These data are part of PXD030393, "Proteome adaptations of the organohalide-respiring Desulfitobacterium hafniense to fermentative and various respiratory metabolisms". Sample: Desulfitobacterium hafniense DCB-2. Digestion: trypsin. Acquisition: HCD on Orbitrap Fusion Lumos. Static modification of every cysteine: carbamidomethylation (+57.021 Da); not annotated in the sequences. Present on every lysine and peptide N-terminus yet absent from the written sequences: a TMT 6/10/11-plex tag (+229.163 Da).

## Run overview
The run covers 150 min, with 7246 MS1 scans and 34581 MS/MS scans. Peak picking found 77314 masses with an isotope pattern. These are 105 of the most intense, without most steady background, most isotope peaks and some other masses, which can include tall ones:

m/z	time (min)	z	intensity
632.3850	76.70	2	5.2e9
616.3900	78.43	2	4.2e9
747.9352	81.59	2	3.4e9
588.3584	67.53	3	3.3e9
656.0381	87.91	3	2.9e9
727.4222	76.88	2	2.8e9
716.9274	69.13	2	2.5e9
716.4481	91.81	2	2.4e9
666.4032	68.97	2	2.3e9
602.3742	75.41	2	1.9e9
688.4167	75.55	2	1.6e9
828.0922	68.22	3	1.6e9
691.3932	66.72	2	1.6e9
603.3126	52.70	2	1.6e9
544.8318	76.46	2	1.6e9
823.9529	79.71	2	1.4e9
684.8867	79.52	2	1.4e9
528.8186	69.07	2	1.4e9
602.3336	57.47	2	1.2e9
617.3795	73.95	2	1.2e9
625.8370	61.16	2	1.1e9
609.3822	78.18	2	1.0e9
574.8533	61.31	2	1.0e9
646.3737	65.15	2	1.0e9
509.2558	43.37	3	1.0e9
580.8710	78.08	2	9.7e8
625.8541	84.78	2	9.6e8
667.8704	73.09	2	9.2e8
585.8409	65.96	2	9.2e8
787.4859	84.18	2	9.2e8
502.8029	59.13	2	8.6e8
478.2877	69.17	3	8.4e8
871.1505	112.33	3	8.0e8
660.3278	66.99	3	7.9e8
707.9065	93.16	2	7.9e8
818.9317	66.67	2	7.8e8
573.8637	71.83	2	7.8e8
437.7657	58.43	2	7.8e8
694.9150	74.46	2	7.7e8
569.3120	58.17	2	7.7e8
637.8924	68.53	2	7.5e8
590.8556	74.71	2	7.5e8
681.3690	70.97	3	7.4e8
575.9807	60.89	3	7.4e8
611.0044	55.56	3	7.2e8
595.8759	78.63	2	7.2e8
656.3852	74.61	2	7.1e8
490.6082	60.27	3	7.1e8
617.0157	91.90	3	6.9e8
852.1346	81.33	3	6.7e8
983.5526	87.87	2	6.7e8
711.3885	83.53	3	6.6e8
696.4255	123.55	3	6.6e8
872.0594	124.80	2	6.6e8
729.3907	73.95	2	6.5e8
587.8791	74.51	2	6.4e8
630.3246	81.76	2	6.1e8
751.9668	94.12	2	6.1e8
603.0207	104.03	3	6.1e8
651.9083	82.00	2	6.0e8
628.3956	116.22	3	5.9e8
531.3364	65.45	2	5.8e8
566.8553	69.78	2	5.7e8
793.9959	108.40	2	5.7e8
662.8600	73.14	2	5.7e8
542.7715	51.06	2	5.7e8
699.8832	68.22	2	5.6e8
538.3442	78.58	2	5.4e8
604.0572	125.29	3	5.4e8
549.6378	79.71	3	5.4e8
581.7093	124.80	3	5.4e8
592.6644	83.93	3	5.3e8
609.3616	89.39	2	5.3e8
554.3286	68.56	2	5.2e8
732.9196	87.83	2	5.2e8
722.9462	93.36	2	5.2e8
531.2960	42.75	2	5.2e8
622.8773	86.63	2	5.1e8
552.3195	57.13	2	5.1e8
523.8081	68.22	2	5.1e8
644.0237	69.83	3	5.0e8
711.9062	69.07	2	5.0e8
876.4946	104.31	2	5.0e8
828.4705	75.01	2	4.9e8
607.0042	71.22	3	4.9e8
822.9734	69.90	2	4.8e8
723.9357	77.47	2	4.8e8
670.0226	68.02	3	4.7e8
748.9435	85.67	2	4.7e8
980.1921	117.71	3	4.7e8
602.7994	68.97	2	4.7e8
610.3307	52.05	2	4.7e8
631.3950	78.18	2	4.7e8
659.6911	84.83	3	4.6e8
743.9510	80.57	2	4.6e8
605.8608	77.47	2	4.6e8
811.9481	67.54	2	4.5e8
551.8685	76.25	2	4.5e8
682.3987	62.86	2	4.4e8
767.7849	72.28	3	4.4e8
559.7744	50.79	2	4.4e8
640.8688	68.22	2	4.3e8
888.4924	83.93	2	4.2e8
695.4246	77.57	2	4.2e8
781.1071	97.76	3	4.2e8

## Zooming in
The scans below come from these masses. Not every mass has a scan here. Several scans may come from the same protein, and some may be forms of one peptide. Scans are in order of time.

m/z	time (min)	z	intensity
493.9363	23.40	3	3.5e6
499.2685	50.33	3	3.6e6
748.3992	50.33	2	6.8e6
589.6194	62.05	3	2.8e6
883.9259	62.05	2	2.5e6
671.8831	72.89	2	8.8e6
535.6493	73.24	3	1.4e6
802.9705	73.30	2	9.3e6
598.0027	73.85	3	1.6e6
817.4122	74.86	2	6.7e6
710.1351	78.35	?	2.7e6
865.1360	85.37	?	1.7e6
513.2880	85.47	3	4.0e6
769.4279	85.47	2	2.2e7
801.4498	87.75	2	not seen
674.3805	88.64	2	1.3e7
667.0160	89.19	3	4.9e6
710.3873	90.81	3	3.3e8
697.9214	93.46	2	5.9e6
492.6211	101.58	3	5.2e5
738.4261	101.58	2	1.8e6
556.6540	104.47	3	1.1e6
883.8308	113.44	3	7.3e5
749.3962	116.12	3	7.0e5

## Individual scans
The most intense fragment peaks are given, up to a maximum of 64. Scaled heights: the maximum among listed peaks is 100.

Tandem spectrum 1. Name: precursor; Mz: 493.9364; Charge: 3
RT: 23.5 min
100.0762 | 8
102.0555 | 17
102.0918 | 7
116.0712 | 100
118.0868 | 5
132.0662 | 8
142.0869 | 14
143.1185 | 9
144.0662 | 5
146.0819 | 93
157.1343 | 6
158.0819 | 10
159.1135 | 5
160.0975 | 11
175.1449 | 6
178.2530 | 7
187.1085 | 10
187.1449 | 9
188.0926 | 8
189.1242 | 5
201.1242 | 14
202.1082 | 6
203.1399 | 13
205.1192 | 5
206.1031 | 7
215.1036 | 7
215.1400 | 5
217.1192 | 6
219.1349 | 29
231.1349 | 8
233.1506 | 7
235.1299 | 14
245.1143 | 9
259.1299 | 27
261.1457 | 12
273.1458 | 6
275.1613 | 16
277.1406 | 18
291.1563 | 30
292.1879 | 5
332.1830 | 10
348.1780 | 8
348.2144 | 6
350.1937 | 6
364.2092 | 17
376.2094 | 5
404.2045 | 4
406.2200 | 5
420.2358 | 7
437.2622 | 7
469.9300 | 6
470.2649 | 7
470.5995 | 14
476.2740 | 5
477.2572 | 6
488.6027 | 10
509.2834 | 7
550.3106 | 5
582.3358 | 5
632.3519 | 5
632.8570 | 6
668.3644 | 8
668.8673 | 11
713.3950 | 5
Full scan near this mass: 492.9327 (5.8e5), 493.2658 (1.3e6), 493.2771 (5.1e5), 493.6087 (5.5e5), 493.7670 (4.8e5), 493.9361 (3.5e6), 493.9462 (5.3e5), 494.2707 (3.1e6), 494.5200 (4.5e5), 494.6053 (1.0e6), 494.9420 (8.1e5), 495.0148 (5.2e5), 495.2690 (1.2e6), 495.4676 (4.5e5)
Ion assignments: nothing assigned
Call: not identified

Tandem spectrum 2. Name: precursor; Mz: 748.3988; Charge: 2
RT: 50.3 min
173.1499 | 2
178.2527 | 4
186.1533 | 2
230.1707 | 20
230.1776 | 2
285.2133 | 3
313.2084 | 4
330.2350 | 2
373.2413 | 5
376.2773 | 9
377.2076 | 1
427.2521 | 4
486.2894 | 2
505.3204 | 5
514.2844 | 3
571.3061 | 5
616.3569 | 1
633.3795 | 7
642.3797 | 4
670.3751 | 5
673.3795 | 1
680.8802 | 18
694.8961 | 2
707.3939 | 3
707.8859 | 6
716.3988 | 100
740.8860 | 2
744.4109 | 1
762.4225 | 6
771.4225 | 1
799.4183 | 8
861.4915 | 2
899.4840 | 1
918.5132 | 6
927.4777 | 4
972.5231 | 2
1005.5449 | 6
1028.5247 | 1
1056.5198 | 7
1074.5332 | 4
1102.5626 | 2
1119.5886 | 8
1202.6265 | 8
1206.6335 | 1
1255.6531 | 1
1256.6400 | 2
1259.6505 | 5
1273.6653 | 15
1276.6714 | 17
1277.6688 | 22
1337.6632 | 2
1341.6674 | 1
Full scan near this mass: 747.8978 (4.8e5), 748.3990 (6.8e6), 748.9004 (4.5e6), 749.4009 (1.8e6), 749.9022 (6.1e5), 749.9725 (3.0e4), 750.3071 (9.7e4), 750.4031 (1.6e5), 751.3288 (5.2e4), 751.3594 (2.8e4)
Ion assignments: y1 (376.2773) | y2 (505.3204) | y3 (633.3795) | y4 (762.4225) | y5 (861.4915) | y6 (918.5132) | y7 (1005.5449) | y8 (1119.5886) | b1 (377.2076) | y3-NH3 (616.3569) | y4-H2O (744.4109) | y8-NH3 (1102.5626) | b2-CH4SO (427.2521) | b3-CH4SO (514.2844) | b4-CH4SO (571.3061) | b5-CH4SO (670.3751) | b6-CH4SO (799.4183) | b7-CH4SO (927.4777) | b8-CH4SO (1056.5198) | precursor-CH4SO²⁺ (716.3988) | intact tag (230.1707)
Call: M[+15.9949]NSGVEQEK (confidence 99%)
Protein: Cytochrome c nitrate reductase, small subunit (Dhaf_4235, B8FUH2)

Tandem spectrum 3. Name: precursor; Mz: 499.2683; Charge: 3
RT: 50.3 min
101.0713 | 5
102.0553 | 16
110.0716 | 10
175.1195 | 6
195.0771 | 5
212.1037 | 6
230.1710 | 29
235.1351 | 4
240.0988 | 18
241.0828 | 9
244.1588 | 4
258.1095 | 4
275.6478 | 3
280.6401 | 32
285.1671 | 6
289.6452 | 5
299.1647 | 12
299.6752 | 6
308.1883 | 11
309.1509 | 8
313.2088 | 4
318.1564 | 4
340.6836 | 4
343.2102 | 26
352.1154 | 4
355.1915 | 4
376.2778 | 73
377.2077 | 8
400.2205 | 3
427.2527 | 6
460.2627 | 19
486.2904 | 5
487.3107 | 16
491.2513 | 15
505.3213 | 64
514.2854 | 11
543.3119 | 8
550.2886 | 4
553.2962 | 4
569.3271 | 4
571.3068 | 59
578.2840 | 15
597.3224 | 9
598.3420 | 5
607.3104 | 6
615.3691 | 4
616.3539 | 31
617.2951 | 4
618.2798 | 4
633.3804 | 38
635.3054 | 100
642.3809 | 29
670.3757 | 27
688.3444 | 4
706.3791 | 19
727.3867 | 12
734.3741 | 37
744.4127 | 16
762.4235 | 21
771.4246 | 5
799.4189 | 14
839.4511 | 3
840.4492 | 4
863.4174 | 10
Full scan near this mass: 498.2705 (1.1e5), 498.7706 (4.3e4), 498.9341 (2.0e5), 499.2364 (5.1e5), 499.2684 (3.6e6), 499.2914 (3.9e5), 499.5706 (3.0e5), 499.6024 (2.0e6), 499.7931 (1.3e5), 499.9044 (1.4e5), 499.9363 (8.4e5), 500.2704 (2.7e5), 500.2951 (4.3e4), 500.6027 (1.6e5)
The same neutral mass as scan 2, at another charge and at about the same time. The peaks in common include scan 2's b1, y1, y2, y3 and y4.
Ion assignments: y1 (376.2778) | y2 (505.3213) | y3 (633.3804) | y4 (762.4235) | b1 (377.2077) | b2 (491.2513) | b3 (578.2840) | b4 (635.3054) | b5 (734.3741) | b6 (863.4174) | y2-H2O (487.3107) | y2-H2O²⁺ (244.1588) | y3-H2O (615.3691) | y3-NH3 (616.3539) | y3-H2O²⁺ (308.1883) | y4-H2O (744.4127) | b2-CH4SO (427.2527) | b3-CH4SO (514.2854) | b4-CH4SO (571.3068) | b4-H2O (617.2951) | b4-NH3 (618.2798) | b5-CH4SO (670.3757) | b6-CH4SO (799.4189) | a3 (550.2886) | a4 (607.3104) | a5 (706.3791) | internal EQ-H2O (240.0988) | internal EQ (258.1095) | imm. Q (101.0713) | imm. E (102.0553) | intact tag (230.1710)
Call: M[+15.9949]NSGVEQEK (confidence 99%)
Protein: Cytochrome c nitrate reductase, small subunit (Dhaf_4235, B8FUH2)

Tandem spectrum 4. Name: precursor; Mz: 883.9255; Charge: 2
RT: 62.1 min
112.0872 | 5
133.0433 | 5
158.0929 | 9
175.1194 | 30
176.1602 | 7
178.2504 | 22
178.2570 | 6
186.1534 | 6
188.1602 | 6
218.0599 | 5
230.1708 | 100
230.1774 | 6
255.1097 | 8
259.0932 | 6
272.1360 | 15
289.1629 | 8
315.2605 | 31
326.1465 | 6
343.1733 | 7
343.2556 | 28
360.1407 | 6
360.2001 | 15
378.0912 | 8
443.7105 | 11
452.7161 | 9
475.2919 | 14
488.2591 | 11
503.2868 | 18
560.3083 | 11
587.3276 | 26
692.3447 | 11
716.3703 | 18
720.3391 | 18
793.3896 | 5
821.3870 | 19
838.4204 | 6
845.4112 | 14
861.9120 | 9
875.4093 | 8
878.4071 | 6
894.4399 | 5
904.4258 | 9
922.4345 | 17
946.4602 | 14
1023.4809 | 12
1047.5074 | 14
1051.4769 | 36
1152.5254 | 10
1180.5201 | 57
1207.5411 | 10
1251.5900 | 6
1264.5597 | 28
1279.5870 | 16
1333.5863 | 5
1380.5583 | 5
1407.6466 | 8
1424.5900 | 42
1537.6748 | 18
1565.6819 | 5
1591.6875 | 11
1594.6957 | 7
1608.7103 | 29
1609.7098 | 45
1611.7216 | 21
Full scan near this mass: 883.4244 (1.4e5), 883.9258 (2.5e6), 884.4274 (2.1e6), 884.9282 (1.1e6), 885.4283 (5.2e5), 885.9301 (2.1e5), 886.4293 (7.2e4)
Ion assignments: y1 (175.1194) | y2 (289.1629) | y3 (360.2001) | y4 (488.2591) | y5 (587.3276) | y6 (716.3703) | y7 (845.4112) | y8 (946.4602) | y9 (1047.5074) | y10 (1207.5411) | y11 (1264.5597) | y12 (1424.5900) | b1 (343.2556) | b2 (503.2868) | b3 (560.3083) | b4 (720.3391) | b5 (821.3870) | b6 (922.4345) | b7 (1051.4769) | b8 (1180.5201) | b9 (1279.5870) | b10 (1407.6466) | y1-NH3 (158.0929) | y2-NH3 (272.1360) | y3-NH3 (343.1733) | b6-H2O (904.4258) | a1 (315.2605) | a2 (475.2919) | a4 (692.3447) | a5 (793.3896) | a6 (894.4399) | a7 (1023.4809) | a8 (1152.5254) | a9 (1251.5900) | precursor-NH3²⁺ (875.4093) | internal CG (218.0599) | internal EE (259.0932) | internal TEE (360.1407) | internal CGC (378.0912) | imm. R-NH3 (112.0872) | imm. C(cam) (133.0433) | intact tag (230.1708)
Call: LCGCTTEEVQANR (confidence 99%)
Protein: Bifunctional NAD(P)H-hydrate repair enzyme (nnrD, B8G279)

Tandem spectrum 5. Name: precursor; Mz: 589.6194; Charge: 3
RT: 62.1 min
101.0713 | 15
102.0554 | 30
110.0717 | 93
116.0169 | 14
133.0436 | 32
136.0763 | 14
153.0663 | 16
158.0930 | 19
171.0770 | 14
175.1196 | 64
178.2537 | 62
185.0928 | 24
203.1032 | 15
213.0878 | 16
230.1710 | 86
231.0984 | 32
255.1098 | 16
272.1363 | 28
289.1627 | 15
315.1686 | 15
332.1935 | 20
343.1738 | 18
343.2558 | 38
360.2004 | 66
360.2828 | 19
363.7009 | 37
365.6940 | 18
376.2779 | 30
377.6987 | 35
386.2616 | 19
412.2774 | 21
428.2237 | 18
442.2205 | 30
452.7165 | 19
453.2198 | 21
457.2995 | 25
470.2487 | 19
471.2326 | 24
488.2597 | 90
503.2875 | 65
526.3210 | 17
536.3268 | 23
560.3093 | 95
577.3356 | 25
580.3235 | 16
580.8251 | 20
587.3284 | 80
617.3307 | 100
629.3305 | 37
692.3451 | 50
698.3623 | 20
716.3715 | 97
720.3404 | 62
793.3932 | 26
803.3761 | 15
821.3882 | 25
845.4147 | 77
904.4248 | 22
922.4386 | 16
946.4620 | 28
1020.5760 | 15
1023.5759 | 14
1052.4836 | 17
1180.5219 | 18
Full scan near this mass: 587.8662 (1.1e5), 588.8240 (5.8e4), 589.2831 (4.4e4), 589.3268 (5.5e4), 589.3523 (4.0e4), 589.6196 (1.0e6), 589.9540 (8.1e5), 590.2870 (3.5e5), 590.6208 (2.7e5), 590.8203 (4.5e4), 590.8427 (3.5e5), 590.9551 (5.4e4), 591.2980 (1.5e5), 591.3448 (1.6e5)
Same neutral mass as scan 4, in a different charge state and at about the same time. Recurring here: scan 4's y1, y2, y3, y4, y5, y6, y7 and y8.
Ion assignments: y1 (175.1196) | y2 (289.1627) | y3 (360.2004) | y4 (488.2597) | y5 (587.3284) | y6 (716.3715) | y7 (845.4147) | y8 (946.4620) | b1 (343.2558) | b2 (503.2875) | b3 (560.3093) | b4 (720.3404) | b5 (821.3882) | b6 (922.4386) | b8 (1180.5219) | y1-NH3 (158.0930) | y2-NH3 (272.1363) | y3-NH3 (343.1738) | y4-H2O (470.2487) | y4-NH3 (471.2326) | y6-H2O (698.3623) | b5-H2O (803.3761) | b6-H2O (904.4248) | a4 (692.3451) | a5 (793.3932) | internal TT-H2O (185.0928) | internal TT (203.1032) | internal TE-H2O (213.0878) | internal TE (231.0984) | imm. Q (101.0713) | imm. E (102.0554) | imm. C(cam) (133.0436) | intact tag (230.1710)
Call: LCGCTTEEVQANR (confidence 99%)
Protein: Bifunctional NAD(P)H-hydrate repair enzyme (nnrD, B8G279)

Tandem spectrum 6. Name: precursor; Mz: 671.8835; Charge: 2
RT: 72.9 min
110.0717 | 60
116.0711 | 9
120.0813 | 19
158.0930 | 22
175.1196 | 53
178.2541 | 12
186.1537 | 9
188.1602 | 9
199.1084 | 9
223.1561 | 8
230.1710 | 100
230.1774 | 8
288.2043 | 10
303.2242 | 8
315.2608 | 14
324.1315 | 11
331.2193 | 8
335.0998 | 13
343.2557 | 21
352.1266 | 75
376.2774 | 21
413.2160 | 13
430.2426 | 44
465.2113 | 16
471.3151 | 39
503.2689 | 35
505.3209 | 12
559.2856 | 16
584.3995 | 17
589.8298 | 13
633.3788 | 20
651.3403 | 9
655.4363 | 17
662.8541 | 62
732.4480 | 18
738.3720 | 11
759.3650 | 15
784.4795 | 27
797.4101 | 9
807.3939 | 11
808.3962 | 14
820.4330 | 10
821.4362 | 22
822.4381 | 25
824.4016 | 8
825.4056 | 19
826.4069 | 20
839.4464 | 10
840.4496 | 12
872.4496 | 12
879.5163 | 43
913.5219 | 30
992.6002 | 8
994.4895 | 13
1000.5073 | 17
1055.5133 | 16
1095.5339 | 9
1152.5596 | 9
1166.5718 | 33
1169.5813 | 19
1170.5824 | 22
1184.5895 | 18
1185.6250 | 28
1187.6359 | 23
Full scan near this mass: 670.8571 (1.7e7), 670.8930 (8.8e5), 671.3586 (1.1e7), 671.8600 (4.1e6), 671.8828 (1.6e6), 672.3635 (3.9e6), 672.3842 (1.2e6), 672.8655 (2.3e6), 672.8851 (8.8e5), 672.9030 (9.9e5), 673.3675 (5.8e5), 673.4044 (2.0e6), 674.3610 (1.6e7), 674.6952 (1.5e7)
Ion assignments: y1 (175.1196) | y4 (430.2426) | y5 (559.2856) | y7 (759.3650) | y8 (872.4496) | y9 (1000.5073) | b1 (343.2557) | b2 (471.3151) | b3 (584.3995) | b4 (655.4363) | b5 (784.4795) | b6 (913.5219) | y1-NH3 (158.0930) | y4-NH3 (413.2160) | a1 (315.2608) | intact tag (230.1710)
Call: LQIAEEPTGR (confidence 99%)
Protein: DUF3800 domain-containing protein (Dhaf_2004, B8FRC6)

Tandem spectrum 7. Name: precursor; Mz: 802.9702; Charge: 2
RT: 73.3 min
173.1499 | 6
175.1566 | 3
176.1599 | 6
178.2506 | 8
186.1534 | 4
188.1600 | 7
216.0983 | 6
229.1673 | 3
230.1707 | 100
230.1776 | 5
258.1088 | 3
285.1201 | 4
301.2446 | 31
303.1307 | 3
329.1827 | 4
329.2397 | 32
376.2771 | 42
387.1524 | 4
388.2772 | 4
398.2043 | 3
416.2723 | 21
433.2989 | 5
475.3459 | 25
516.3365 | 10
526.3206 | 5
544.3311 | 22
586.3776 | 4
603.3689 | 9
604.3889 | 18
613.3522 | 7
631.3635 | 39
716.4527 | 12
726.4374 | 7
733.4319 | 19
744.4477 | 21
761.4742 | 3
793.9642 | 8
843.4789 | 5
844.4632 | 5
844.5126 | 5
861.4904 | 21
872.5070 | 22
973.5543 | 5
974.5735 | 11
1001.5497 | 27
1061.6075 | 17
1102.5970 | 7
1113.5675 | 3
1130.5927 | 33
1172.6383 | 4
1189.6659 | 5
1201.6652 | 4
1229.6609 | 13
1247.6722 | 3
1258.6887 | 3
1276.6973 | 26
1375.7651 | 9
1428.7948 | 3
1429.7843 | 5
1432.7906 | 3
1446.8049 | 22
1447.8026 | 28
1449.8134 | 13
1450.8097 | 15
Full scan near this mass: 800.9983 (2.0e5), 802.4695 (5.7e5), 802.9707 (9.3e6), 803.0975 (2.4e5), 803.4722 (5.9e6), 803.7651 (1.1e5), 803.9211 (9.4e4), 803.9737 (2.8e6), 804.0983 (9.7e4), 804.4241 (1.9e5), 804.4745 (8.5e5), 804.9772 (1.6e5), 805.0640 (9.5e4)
Ion assignments: y1 (376.2771) | y2 (475.3459) | y3 (604.3889) | y4 (733.4319) | y5 (861.4904) | y6 (974.5735) | y7 (1061.6075) | y8 (1189.6659) | y9 (1276.6973) | b1 (329.2397) | b2 (416.2723) | b3 (544.3311) | b4 (631.3635) | b5 (744.4477) | b6 (872.5070) | b7 (1001.5497) | b8 (1130.5927) | b9 (1229.6609) | y3-H2O (586.3776) | y5-H2O (843.4789) | y5-NH3 (844.4632) | y8-NH3 (1172.6383) | y9-H2O (1258.6887) | b3-H2O (526.3206) | b4-H2O (613.3522) | b5-H2O (726.4374) | b8-NH3 (1113.5675) | a1 (301.2446) | a2 (388.2772) | a3 (516.3365) | a4 (603.3689) | a5 (716.4527) | a6 (844.5126) | a7 (973.5543) | a8 (1102.5970) | a9 (1201.6652) | precursor-H2O²⁺ (793.9642) | internal SQ (216.0983) | internal QE (258.1088) | internal SQS-H2O (285.1201) | internal SQS (303.1307) | internal QSI (329.1827) | internal QEE (387.1524) | intact tag (230.1707)
Call: VSQSIQEEVK (confidence 99%)
Protein: Uncharacterized protein (Dhaf_3409, B8FPJ5)

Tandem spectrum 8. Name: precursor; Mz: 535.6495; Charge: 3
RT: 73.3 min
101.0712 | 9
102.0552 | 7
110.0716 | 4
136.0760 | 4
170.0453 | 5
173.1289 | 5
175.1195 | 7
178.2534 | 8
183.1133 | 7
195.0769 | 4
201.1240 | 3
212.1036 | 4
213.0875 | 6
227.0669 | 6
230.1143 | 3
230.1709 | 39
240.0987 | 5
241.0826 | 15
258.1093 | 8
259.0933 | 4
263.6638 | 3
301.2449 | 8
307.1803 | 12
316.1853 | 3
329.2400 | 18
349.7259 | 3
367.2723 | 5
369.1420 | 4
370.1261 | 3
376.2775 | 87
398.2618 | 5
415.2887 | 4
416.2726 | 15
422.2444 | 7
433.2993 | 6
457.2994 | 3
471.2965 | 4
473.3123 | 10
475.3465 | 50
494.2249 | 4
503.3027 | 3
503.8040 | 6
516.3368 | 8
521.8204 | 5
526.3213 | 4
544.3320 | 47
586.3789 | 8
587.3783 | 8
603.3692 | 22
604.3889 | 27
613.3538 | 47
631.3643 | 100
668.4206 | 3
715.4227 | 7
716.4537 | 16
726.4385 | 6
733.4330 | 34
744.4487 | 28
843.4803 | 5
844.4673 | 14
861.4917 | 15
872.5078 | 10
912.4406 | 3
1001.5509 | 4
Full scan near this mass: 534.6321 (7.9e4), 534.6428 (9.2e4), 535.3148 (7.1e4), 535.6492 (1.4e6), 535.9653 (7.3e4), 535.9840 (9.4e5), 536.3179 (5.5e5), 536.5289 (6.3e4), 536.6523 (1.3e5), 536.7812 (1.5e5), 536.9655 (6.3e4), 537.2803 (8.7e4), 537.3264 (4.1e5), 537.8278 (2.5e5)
Same neutral mass as scan 7, at another charge and at about the same time. Shared peaks include that scan's b5, b6, b7, y1, y2, y3, y4 and y5.
Ion assignments: y1 (376.2775) | y2 (475.3465) | y3 (604.3889) | y4 (733.4330) | y5 (861.4917) | b1 (329.2400) | b2 (416.2726) | b3 (544.3320) | b4 (631.3643) | b5 (744.4487) | b6 (872.5078) | b7 (1001.5509) | y3-H2O (586.3789) | y4-H2O (715.4227) | y5-H2O (843.4803) | y5-NH3 (844.4673) | y5-H2O²⁺ (422.2444) | b2-H2O (398.2618) | b3-H2O (526.3213) | b4-H2O (613.3538) | b5-H2O (726.4385) | a1 (301.2449) | a3 (516.3368) | a4 (603.3692) | a5 (716.4537) | internal SI-CO (173.1289) | internal SI-H2O (183.1133) | internal SI (201.1240) | internal QE-CO (230.1143) | internal QE-H2O (240.0987) | internal EE-H2O (241.0826) | internal QE (258.1093) | internal EE (259.0933) | imm. Q (101.0712) | imm. E (102.0552) | intact tag (230.1709)
Call: VSQSIQEEVK (confidence 99%)
Protein: Uncharacterized protein (Dhaf_3409, B8FPJ5)

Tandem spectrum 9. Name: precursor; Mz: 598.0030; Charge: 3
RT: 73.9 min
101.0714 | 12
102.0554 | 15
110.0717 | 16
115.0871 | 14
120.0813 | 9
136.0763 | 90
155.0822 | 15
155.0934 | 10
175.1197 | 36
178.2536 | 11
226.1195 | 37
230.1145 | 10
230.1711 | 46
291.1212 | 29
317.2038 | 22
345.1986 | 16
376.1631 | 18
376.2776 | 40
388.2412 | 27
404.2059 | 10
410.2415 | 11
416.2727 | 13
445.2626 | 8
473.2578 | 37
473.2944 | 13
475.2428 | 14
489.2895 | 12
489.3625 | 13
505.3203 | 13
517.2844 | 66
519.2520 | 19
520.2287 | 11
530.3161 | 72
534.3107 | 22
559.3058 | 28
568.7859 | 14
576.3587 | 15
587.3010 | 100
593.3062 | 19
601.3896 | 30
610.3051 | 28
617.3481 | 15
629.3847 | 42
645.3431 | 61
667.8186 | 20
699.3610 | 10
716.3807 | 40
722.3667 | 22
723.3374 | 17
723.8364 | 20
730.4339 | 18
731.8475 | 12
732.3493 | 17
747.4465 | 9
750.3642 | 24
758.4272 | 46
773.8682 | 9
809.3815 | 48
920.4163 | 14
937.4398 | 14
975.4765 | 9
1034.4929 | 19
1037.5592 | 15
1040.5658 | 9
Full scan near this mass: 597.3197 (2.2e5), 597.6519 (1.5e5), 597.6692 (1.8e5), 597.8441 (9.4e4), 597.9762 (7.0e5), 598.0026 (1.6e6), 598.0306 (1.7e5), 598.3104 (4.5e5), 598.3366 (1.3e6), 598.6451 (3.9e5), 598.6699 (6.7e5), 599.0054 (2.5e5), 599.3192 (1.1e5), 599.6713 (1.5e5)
Ion assignments: y1 (376.2776) | y2 (489.3625) | y4 (747.4465) | b6-H2O (699.3610) | imm. E (102.0554) | intact tag (230.1711)
Call: ANGASSAGSLEEIK (confidence 40%)
Protein: Extracellular solute-binding protein family 3 (Dhaf_4582, B8FWT5), if the peptide is right

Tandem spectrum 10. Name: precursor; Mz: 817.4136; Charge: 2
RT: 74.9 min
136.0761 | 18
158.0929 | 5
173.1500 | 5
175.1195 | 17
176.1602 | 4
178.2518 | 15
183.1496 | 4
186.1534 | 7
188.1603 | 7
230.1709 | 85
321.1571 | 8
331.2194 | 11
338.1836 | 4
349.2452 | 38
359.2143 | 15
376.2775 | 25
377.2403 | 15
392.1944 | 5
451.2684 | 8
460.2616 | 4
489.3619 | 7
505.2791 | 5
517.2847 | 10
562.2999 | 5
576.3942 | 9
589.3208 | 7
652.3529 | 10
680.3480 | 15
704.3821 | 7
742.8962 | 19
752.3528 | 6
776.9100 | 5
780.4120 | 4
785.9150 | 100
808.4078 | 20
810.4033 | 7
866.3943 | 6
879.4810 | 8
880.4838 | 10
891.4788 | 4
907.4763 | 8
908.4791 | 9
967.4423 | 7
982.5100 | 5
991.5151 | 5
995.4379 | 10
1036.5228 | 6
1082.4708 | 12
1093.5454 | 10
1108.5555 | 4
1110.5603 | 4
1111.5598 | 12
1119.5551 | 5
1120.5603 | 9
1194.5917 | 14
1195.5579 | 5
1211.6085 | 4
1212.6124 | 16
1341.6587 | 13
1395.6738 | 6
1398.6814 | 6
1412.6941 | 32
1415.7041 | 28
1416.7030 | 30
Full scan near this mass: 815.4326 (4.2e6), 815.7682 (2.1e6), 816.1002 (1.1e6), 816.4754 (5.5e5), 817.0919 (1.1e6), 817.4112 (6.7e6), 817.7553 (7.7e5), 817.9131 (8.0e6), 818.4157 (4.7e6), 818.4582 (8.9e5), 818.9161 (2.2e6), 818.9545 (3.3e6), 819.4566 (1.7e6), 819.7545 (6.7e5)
Ion assignments: y1 (175.1195) | y2 (338.1836) | y3 (451.2684) | b1 (359.2143) | b2 (460.2616) | b3 (517.2847) | b4 (680.3480) | b5 (808.4078) | b6 (907.4763) | y1-NH3 (158.0929) | y2-NH3 (321.1571) | y4-H2O (562.2999) | y9-CH4SO (1110.5603) | y10-CH4SO (1211.6085) | b8-CH4SO (1119.5551) | a1 (331.2194) | a4 (652.3529) | a5 (780.4120) | a6 (879.4810) | imm. Y (136.0761) | intact tag (230.1709) | b6 iso1 (908.4791)
Call: ETGYQVM[+15.9949]ELYR (confidence 99%)
Protein: Dihydroxy-acid dehydratase (ilvD, B8FU95)

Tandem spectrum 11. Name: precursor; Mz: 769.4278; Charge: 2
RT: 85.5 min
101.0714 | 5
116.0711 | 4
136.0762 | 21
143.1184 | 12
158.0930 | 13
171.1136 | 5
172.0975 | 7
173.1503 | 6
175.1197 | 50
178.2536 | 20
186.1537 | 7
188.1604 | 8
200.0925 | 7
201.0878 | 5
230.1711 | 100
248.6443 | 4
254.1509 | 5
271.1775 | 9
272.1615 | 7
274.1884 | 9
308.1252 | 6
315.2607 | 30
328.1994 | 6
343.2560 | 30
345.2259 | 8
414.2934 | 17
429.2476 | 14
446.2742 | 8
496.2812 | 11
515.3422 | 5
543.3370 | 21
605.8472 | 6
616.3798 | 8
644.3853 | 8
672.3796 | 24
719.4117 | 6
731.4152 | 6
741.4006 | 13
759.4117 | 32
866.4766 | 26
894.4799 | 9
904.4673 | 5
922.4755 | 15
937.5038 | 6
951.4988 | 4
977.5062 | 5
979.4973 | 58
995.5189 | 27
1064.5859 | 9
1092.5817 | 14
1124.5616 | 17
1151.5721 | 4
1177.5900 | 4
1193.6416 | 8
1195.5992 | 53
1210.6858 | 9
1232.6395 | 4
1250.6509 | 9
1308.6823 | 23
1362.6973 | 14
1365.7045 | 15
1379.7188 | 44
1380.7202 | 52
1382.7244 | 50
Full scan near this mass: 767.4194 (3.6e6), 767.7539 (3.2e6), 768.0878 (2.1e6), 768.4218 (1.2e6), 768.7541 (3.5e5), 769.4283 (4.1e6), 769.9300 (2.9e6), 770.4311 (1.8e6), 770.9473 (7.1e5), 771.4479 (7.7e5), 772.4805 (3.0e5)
Ion assignments: y1 (175.1197) | y3 (345.2259) | y4 (446.2742) | y6 (616.3798) | y8 (866.4766) | y9 (995.5189) | y10 (1124.5616) | y11 (1195.5992) | b1 (343.2560) | b2 (414.2934) | b3 (543.3370) | b4 (672.3796) | b5 (759.4117) | b6 (922.4755) | b7 (979.4973) | b8 (1092.5817) | b10 (1250.6509) | y1-NH3 (158.0930) | y2-NH3 (271.1775) | y3-NH3 (328.1994) | y4-NH3 (429.2476) | y9-H2O (977.5062) | y11-H2O (1177.5900) | b5-H2O (741.4006) | b6-H2O (904.4673) | b10-H2O (1232.6395) | a1 (315.2607) | a3 (515.3422) | a4 (644.3853) | a5 (731.4152) | a6 (894.4799) | a7 (951.4988) | a8 (1064.5859) | internal GI-CO (143.1184) | internal GI (171.1136) | internal AE (201.0878) | internal GIT-H2O (254.1509) | internal GIT (272.1615) | internal SYG (308.1252) | imm. Y (136.0762) | intact tag (230.1711)
Call: LAEESYGITGIR (confidence 99%)
Protein: Exonuclease RNase T and DNA polymerase III (Dhaf_2950, B8FYQ0)

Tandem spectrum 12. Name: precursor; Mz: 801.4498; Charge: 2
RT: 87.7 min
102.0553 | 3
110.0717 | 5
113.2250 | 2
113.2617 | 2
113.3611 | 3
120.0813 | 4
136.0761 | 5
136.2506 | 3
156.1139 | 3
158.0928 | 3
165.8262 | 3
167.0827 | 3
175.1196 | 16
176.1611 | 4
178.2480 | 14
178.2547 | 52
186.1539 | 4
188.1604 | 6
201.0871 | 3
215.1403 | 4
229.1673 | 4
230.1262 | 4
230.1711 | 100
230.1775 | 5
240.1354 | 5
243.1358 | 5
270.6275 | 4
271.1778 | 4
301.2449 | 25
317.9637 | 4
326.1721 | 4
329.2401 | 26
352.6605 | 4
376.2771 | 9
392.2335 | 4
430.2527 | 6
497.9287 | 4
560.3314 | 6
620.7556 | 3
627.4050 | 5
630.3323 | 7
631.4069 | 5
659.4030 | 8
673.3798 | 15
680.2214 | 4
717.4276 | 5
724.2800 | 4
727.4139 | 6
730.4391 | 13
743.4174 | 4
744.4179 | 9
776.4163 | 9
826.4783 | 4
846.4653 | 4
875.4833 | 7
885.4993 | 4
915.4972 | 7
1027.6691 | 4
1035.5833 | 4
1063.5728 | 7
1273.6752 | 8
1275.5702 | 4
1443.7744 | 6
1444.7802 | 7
Ion assignments: y1 (175.1196) | y7 (727.4139) | y8 (826.4783) | b1 (329.2401) | b5 (776.4163) | b6 (875.4833) | y1-NH3 (158.0928) | y2-NH3 (271.1778) | a1 (301.2449) | internal PAA (240.1354) | internal EVP (326.1721) | imm. E (102.0553) | imm. F (120.0813) | intact tag (230.1711)
Call: VFNGEVPAAEAIR (confidence 70%)
Protein: Dihydroxy-acid dehydratase (ilvD, B8FU95), if the peptide is right

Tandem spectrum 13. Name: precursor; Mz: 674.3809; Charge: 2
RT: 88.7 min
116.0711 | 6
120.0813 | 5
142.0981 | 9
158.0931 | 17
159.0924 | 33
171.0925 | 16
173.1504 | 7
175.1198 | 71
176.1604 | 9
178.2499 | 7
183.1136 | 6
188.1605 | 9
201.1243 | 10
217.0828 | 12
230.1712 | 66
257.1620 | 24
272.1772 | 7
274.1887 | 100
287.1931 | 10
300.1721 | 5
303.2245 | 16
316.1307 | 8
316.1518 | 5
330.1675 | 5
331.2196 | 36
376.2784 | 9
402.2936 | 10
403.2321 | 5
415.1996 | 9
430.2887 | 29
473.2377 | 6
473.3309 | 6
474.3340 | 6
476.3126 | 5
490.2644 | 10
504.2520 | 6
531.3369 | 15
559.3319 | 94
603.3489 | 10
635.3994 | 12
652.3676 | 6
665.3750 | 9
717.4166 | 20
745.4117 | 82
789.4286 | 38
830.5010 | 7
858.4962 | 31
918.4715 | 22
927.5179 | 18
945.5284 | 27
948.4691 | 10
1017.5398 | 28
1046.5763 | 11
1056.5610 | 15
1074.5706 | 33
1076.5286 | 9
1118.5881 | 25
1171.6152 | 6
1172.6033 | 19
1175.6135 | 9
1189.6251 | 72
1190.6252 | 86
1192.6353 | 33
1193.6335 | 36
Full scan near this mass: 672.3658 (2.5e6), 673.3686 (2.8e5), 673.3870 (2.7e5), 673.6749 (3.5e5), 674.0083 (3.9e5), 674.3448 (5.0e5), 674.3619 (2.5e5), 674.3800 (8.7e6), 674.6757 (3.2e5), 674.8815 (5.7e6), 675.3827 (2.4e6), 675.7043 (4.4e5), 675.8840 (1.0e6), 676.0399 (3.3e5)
Ion assignments: y1 (175.1198) | y2 (274.1887) | y3 (403.2321) | y4 (490.2644) | y5 (603.3489) | y6 (789.4286) | y7 (918.4715) | y8 (1017.5398) | b1 (331.2196) | b2 (430.2887) | b3 (559.3319) | b4 (745.4117) | b5 (858.4962) | b6 (945.5284) | b7 (1074.5706) | y1-NH3 (158.0931) | y2-NH3 (257.1620) | y4-NH3 (473.2377) | b6-H2O (927.5179) | b7-H2O (1056.5610) | a1 (303.2245) | a2 (402.2936) | a3 (531.3369) | a4 (717.4166) | a5 (830.5010) | a7 (1046.5763) | precursor-H2O²⁺ (665.3750) | internal IS-H2O (183.1136) | internal IS (201.1243) | internal SE (217.0828) | internal WI-CO (272.1772) | internal WI (300.1721) | internal EW (316.1307) | internal SEV (316.1518) | internal ISE (330.1675) | internal VEW (415.1996) | imm. W (159.0924) | intact tag (230.1712)
Call: TVEWISEVR (confidence 99%)
Protein: 4-hydroxy-tetrahydrodipicolinate reductase (dapB, B8FQZ3)

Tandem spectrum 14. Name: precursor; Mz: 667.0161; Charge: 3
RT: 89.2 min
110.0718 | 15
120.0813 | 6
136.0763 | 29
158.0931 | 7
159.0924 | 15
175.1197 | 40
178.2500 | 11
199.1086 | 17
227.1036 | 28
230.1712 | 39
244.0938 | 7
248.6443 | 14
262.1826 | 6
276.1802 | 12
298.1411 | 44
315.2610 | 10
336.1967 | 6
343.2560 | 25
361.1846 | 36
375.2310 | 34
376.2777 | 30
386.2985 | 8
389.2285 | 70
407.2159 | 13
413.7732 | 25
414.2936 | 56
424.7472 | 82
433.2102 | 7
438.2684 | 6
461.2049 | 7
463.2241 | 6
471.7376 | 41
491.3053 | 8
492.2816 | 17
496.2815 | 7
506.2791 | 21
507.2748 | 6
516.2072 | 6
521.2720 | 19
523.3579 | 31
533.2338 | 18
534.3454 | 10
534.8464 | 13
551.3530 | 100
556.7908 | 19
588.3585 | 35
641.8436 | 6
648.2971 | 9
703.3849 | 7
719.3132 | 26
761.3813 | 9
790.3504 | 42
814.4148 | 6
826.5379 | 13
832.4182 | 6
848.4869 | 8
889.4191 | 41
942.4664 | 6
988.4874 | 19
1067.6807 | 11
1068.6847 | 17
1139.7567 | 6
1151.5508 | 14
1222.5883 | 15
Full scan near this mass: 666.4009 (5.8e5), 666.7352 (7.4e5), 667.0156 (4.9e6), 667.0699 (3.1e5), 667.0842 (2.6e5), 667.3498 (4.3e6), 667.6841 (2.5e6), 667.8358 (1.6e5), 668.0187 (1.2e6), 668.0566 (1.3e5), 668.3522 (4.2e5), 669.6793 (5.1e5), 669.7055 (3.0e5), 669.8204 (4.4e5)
Ion assignments: y1 (175.1197) | y3 (361.1846) | y5 (533.2338) | y6 (719.3132) | y7 (790.3504) | y8 (889.4191) | y9 (988.4874) | y10 (1151.5508) | y11 (1222.5883) | b1 (343.2560) | b2 (414.2936) | b3 (551.3530) | b3²⁺ (276.1802) | b5²⁺ (389.2285) | b6 (848.4869) | b6²⁺ (424.7472) | b7²⁺ (506.2791) | y1-NH3 (158.0931) | y5-NH3 (516.2072) | a1 (315.2610) | a2 (386.2985) | a3 (523.3579) | internal PE-CO (199.1086) | internal PE (227.1036) | internal GDA (244.0938) | internal PEA (298.1411) | internal PEAY (461.2049) | internal EAYV (463.2241) | imm. H (110.0718) | imm. Y (136.0763) | imm. W (159.0924) | intact tag (230.1712)
Call: LAHPEAYVVAWGDADR (confidence 99%)
Protein: Exonuclease RNase T and DNA polymerase III (Dhaf_2950, B8FYQ0)

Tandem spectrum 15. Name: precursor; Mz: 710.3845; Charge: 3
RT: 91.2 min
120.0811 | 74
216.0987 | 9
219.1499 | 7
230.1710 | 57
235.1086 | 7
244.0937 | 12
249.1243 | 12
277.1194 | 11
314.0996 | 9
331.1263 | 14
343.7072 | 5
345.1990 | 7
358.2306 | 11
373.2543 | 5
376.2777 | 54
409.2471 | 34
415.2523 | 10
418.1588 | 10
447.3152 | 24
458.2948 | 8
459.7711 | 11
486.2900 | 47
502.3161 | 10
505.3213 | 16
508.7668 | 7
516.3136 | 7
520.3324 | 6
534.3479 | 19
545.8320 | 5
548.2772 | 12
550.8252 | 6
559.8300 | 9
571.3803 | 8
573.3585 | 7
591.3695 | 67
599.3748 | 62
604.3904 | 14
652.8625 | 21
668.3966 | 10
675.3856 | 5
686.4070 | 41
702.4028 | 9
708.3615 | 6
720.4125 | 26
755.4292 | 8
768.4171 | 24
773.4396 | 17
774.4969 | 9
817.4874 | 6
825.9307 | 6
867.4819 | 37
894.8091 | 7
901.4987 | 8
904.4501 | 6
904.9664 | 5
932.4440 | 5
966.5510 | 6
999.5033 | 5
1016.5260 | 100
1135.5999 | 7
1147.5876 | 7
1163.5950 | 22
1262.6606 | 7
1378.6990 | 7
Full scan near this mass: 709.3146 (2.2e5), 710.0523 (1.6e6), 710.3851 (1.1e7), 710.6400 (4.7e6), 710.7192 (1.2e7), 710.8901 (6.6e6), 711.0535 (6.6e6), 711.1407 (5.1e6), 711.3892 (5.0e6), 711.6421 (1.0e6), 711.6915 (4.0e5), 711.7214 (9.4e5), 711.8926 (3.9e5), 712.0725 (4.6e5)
Ion assignments: y1 (376.2777) | y2 (447.3152) | y3 (534.3479) | y4 (591.3695) | y5 (720.4125) | y6 (867.4819) | y7 (966.5510) | b1 (358.2306) | b2 (415.2523) | b3 (486.2900) | b4 (599.3748) | b5 (686.4070) | b6 (773.4396) | b7 (901.4987) | b8 (1016.5260) | b9 (1163.5950) | b10 (1262.6606) | y4-H2O (573.3585) | y5-H2O (702.4028) | b5-H2O (668.3966) | b6-H2O (755.4292) | b8-NH3 (999.5033) | a3 (458.2948) | a4 (571.3803) | a9 (1135.5999) | internal SQ (216.0987) | internal QD (244.0937) | internal FE-CO (249.1243) | internal FE (277.1194) | internal SQD (331.1263) | internal SSQD (418.1588) | imm. F (120.0811) | intact tag (230.1710)
Call: QGALSSQDFVFEGSAK (confidence 99%)
Protein: Dihydroxy-acid dehydratase (ilvD, B8FU95)

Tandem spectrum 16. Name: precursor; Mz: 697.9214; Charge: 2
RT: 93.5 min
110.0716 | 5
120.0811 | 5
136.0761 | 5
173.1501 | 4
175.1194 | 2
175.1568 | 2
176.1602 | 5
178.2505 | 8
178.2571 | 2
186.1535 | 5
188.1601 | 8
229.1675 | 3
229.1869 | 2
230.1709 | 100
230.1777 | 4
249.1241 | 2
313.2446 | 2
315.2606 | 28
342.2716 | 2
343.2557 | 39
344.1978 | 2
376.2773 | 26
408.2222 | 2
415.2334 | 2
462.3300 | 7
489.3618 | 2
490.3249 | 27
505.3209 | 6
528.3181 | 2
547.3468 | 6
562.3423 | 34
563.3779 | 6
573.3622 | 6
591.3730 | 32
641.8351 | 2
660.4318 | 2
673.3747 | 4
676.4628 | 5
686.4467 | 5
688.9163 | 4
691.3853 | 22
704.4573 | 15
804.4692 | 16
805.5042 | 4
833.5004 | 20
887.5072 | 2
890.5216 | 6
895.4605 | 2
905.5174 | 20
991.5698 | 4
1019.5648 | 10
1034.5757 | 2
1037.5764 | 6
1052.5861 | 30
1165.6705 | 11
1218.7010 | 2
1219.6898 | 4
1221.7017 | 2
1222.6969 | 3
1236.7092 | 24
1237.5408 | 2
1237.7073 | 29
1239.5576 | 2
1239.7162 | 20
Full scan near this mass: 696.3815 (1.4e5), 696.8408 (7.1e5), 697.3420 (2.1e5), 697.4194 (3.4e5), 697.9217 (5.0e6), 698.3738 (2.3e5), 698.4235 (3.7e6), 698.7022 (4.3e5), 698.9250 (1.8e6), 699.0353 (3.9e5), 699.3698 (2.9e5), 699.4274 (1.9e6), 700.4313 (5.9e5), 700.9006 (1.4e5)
Ion assignments: y1 (376.2773) | y2 (505.3209) | y3 (562.3423) | y4 (691.3853) | y5 (804.4692) | y6 (905.5174) | y7 (1052.5861) | b1 (343.2557) | b2 (490.3249) | b3 (591.3730) | b4 (704.4573) | b5 (833.5004) | b6 (890.5216) | b7 (1019.5648) | y4-H2O (673.3747) | y6-H2O (887.5072) | y7-H2O (1034.5757) | b3-H2O (573.3622) | b4-H2O (686.4467) | a1 (315.2606) | a2 (462.3300) | a3 (563.3779) | a4 (676.4628) | a5 (805.5042) | a7 (991.5698) | precursor-H2O²⁺ (688.9163) | internal FT (249.1241) | imm. F (120.0811) | intact tag (230.1709)
Call: LFTIEGEK (confidence 99%)
Protein: Bifunctional NAD(P)H-hydrate repair enzyme (nnrD, B8G279)

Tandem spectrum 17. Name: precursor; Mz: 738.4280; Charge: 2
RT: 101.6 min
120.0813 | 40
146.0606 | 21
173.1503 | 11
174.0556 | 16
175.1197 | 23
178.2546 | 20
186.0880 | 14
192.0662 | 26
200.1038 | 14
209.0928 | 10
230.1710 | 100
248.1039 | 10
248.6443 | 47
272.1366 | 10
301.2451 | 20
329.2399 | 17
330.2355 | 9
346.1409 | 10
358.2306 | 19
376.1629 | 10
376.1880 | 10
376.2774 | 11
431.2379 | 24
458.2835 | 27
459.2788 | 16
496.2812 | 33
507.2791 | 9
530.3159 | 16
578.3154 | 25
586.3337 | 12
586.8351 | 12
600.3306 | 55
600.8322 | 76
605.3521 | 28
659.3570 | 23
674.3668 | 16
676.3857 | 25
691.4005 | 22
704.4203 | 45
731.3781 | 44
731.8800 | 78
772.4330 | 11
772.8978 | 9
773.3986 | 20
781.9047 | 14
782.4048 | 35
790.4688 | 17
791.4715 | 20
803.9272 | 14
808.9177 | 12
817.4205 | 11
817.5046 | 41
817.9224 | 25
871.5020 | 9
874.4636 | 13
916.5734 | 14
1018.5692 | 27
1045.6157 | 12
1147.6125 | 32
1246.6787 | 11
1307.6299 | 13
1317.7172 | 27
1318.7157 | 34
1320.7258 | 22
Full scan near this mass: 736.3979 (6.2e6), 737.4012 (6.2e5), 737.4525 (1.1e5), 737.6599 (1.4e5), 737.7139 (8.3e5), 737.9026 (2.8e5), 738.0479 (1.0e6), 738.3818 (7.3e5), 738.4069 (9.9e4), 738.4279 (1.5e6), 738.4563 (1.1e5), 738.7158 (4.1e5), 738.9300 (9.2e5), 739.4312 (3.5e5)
Ion assignments: y1 (175.1197) | y4 (431.2379) | y7 (772.4330) | y8 (871.5020) | y9 (1018.5692) | y10 (1147.6125) | b1 (329.2399) | b2 (458.2835) | b3 (605.3521) | b4 (704.4203) | b5 (817.5046) | b6 (916.5734) | b7 (1045.6157) | y2-NH3 (272.1366) | a1 (301.2451) | internal EFV (376.1880) | imm. F (120.0813) | intact tag (230.1710)
Call: VEFVLVEAANR (confidence 99%)
Protein: Extracellular solute-binding protein family 3 (Dhaf_4582, B8FWT5)

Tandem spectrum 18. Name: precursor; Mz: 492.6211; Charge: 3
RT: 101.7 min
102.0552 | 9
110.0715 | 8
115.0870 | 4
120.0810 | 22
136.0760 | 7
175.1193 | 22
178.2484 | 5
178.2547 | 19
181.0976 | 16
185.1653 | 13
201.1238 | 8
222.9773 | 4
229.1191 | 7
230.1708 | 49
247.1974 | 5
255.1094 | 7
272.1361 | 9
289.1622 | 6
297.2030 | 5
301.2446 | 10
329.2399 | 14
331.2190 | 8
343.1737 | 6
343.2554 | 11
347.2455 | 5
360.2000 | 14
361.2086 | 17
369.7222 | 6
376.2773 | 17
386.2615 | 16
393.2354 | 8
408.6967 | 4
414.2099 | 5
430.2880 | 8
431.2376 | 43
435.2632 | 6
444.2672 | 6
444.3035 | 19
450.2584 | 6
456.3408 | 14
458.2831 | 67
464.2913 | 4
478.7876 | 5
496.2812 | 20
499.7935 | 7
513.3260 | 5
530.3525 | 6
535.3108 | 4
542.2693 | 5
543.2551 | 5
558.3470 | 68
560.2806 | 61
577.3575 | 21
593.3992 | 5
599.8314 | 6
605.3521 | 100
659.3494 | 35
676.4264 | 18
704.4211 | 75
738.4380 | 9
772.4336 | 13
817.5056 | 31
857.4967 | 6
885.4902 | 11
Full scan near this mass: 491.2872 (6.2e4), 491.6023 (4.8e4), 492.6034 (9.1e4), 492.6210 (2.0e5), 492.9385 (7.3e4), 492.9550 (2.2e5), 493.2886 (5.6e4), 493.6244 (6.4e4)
Same neutral mass as scan 17, in a different charge state and at about the same time. Recurring here: that scan's b1, b2, b3, b4, b5, y1, y4 and y7.
Ion assignments: y1 (175.1193) | y2 (289.1622) | y3 (360.2000) | y4 (431.2376) | y5 (560.2806) | y6 (659.3494) | y7 (772.4336) | b1 (329.2399) | b2 (458.2831) | b3 (605.3521) | b4 (704.4211) | b5 (817.5056) | y2-NH3 (272.1361) | y3-NH3 (343.1737) | y4-NH3 (414.2099) | y5-H2O (542.2693) | y5-NH3 (543.2551) | a1 (301.2446) | a2 (430.2880) | a3 (577.3575) | a4 (676.4264) | internal VE-CO (201.1238) | internal VE (229.1191) | imm. E (102.0552) | imm. F (120.0810) | intact tag (230.1708)
Call: VEFVLVEAANR (confidence 99%)
Protein: Extracellular solute-binding protein family 3 (Dhaf_4582, B8FWT5)

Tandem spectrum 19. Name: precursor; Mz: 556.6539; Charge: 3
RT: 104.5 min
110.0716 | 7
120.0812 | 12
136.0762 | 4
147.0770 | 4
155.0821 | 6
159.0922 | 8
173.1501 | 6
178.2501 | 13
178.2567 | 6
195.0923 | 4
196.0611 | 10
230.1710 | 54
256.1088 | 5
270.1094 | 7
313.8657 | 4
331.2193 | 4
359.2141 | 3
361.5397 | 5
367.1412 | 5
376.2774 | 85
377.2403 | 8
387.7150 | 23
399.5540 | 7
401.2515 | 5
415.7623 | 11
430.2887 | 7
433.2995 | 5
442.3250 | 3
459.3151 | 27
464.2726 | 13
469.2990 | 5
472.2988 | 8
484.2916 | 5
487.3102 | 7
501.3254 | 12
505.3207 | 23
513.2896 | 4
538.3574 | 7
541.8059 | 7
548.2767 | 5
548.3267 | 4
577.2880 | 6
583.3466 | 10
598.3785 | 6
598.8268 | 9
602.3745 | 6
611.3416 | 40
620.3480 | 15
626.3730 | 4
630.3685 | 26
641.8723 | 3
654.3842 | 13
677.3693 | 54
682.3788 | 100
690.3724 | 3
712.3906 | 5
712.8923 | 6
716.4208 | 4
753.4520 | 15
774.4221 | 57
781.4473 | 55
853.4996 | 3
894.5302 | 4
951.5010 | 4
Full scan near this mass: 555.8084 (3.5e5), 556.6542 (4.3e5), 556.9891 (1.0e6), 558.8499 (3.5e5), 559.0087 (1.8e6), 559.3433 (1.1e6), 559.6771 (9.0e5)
Ion assignments: y1 (376.2774) | y2 (505.3207) | y3 (620.3480) | y4 (677.3693) | y5 (774.4221) | y5²⁺ (387.7150) | b1 (377.2403) | b2 (464.2726) | b3 (611.3416) | b4 (682.3788) | b5 (781.4473) | b6 (894.5302) | y2-H2O (487.3102) | a3 (583.3466) | a4 (654.3842) | a5 (753.4520) | internal PG (155.0821) | internal PGD (270.1094) | imm. F (120.0812) | intact tag (230.1710)
Call: FSFAVIPGDEK (confidence 99%)
Protein: Putative transcriptional regulator (Dhaf_2591, B8FVA9)

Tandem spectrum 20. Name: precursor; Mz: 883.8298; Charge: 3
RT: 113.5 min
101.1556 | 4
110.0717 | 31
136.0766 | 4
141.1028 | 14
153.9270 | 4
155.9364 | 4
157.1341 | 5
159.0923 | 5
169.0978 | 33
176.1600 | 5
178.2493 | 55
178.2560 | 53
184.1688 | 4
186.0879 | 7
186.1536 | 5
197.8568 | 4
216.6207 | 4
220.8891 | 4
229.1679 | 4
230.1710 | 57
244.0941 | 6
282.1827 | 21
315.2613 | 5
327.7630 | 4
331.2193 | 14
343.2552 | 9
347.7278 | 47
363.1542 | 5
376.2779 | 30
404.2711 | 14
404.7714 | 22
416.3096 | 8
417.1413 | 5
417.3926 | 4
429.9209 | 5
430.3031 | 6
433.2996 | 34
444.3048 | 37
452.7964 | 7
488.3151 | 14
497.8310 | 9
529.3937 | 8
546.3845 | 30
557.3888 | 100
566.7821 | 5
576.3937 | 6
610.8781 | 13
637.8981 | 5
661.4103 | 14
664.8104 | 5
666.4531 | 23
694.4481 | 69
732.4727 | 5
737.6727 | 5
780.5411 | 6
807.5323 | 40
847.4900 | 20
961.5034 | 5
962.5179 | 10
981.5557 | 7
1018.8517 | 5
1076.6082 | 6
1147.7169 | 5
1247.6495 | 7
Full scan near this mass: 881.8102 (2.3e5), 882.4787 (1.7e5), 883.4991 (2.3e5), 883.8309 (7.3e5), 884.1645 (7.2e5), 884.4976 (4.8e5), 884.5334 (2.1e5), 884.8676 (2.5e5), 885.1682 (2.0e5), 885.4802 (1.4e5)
Ion assignments: y1 (376.2779) | y2 (433.2996) | y3 (546.3845) | y4 (661.4103) | y5 (847.4900) | y6 (962.5179) | y9 (1247.6495) | b1 (331.2193) | b2 (444.3048) | b3 (557.3888) | b4 (694.4481) | b4²⁺ (347.7278) | b5 (807.5323) | b5²⁺ (404.2711) | b6²⁺ (452.7964) | b7²⁺ (488.3151) | a2 (416.3096) | a3 (529.3937) | a4 (666.4531) | internal PA-CO (141.1028) | internal PA (169.0978) | internal AN (186.0879) | internal NE (244.0941) | internal LPA (282.1827) | internal DWD (417.1413) | imm. H (110.0717) | imm. W (159.0923) | intact tag (230.1710)
Call: TILHLPAIANEGDIDWDLGK (confidence 99%)
Protein: Dihydroxy-acid dehydratase (ilvD, B8FU95)

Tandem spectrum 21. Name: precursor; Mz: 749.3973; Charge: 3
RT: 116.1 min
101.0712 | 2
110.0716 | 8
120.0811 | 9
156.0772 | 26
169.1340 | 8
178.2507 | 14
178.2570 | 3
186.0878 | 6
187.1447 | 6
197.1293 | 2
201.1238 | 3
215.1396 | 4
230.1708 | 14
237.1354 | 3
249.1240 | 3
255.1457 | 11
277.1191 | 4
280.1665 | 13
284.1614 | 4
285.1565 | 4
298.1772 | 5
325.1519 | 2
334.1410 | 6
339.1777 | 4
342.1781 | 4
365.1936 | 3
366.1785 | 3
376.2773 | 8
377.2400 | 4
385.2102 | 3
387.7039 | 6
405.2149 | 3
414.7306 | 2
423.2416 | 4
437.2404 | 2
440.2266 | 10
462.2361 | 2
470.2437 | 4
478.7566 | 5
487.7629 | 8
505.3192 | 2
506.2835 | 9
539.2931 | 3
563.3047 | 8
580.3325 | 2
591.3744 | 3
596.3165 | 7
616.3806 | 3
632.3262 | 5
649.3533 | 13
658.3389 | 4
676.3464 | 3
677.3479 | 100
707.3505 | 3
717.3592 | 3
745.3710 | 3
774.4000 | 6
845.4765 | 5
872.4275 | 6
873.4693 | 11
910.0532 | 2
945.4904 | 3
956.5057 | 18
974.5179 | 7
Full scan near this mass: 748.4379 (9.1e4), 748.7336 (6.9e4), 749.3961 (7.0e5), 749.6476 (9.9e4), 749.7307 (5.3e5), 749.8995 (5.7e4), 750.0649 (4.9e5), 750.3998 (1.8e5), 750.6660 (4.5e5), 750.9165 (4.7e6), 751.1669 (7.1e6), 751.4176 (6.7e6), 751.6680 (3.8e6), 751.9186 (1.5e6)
Ion assignments: y1 (156.0772) | y2 (255.1457) | y4 (440.2266) | y5 (539.2931) | y6 (596.3165) | y8 (872.4275) | b1 (377.2400) | b2 (506.2835) | b3 (563.3047) | b4 (677.3479) | b5 (774.4000) | b6 (873.4693) | b7 (974.5179) | y2-H2O (237.1354) | y3-H2O (365.1936) | y3-NH3 (366.1785) | y7-H2O (707.3505) | b7-H2O (956.5057) | a4 (649.3533) | a6 (845.4765) | internal PV-CO (169.1340) | internal GQ (186.0878) | internal TL-CO (187.1447) | internal PV (197.1293) | internal VT (201.1238) | internal TL (215.1396) | internal FE-CO (249.1240) | internal FE (277.1191) | internal PVT-H2O (280.1665) | internal VGQ (285.1565) | internal PVT (298.1772) | internal FEG (334.1410) | internal GVGQ (342.1781) | imm. Q (101.0712) | imm. H (110.0716) | imm. F (120.0811) | intact tag (230.1708)
Call: FEGNPVTLSTVFEGVGQVH (confidence 99%)
Protein: Dihydroxy-acid dehydratase (ilvD, B8FU95)

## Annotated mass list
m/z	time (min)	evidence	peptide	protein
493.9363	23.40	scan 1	unassigned	-
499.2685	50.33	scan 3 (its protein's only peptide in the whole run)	M[+15.9949]NSGVEQEK	Cytochrome c nitrate reductase, small subunit (B8FUH2) (rests on one peptide)
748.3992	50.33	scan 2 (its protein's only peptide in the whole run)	M[+15.9949]NSGVEQEK	Cytochrome c nitrate reductase, small subunit (B8FUH2) (rests on one peptide)
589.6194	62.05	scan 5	LCGCTTEEVQANR	nnrD
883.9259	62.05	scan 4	LCGCTTEEVQANR	nnrD
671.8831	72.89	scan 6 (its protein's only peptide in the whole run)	LQIAEEPTGR	DUF3800 domain-containing protein (B8FRC6) (rests on one peptide)
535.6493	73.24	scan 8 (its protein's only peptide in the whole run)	VSQSIQEEVK	Uncharacterized protein (B8FPJ5) (rests on one peptide)
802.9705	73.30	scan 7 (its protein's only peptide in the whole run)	VSQSIQEEVK	Uncharacterized protein (B8FPJ5) (rests on one peptide)
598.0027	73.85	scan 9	ANGASSAGSLEEIK (only a guess)	Extracellular solute-binding protein family 3 (B8FWT5), if the peptide is right
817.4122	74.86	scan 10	ETGYQVM[+15.9949]ELYR	ilvD
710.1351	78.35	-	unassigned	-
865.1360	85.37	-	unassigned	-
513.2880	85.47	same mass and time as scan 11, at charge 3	LAEESYGITGIR	Exonuclease RNase T and DNA polymerase III (B8FYQ0)
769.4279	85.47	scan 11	LAEESYGITGIR	Exonuclease RNase T and DNA polymerase III (B8FYQ0)
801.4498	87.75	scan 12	VFNGEVPAAEAIR (uncertain)	ilvD, if the peptide is right
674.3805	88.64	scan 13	TVEWISEVR	dapB
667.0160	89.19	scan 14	LAHPEAYVVAWGDADR	Exonuclease RNase T and DNA polymerase III (B8FYQ0)
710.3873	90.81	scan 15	QGALSSQDFVFEGSAK	ilvD
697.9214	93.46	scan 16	LFTIEGEK	nnrD
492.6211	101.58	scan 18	VEFVLVEAANR	Extracellular solute-binding protein family 3 (B8FWT5)
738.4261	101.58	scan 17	VEFVLVEAANR	Extracellular solute-binding protein family 3 (B8FWT5)
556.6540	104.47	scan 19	FSFAVIPGDEK	Putative transcriptional regulator (B8FVA9)
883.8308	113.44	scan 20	TILHLPAIANEGDIDWDLGK	ilvD
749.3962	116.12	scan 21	FEGNPVTLSTVFEGVGQVH	ilvD

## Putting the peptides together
- Scans 4, 5 and 16: 2 peptides of Bifunctional NAD(P)H-hydrate repair enzyme (nnrD, B8G279). These scans cover residues 111-118 and 398-410 of its 521 residues.
- Scans 10, 15, 20 and 21: 4 peptides of Dihydroxy-acid dehydratase (ilvD, B8FU95). These scans cover residues 150-168, 230-240, 270-289 and 389-404 of its 563 residues. Scan 12 may belong here too.
- Scans 11 and 14: 2 peptides of Exonuclease RNase T and DNA polymerase III (Dhaf_2950, B8FYQ0). These scans cover residues 58-69 and 89-104 of its 209 residues.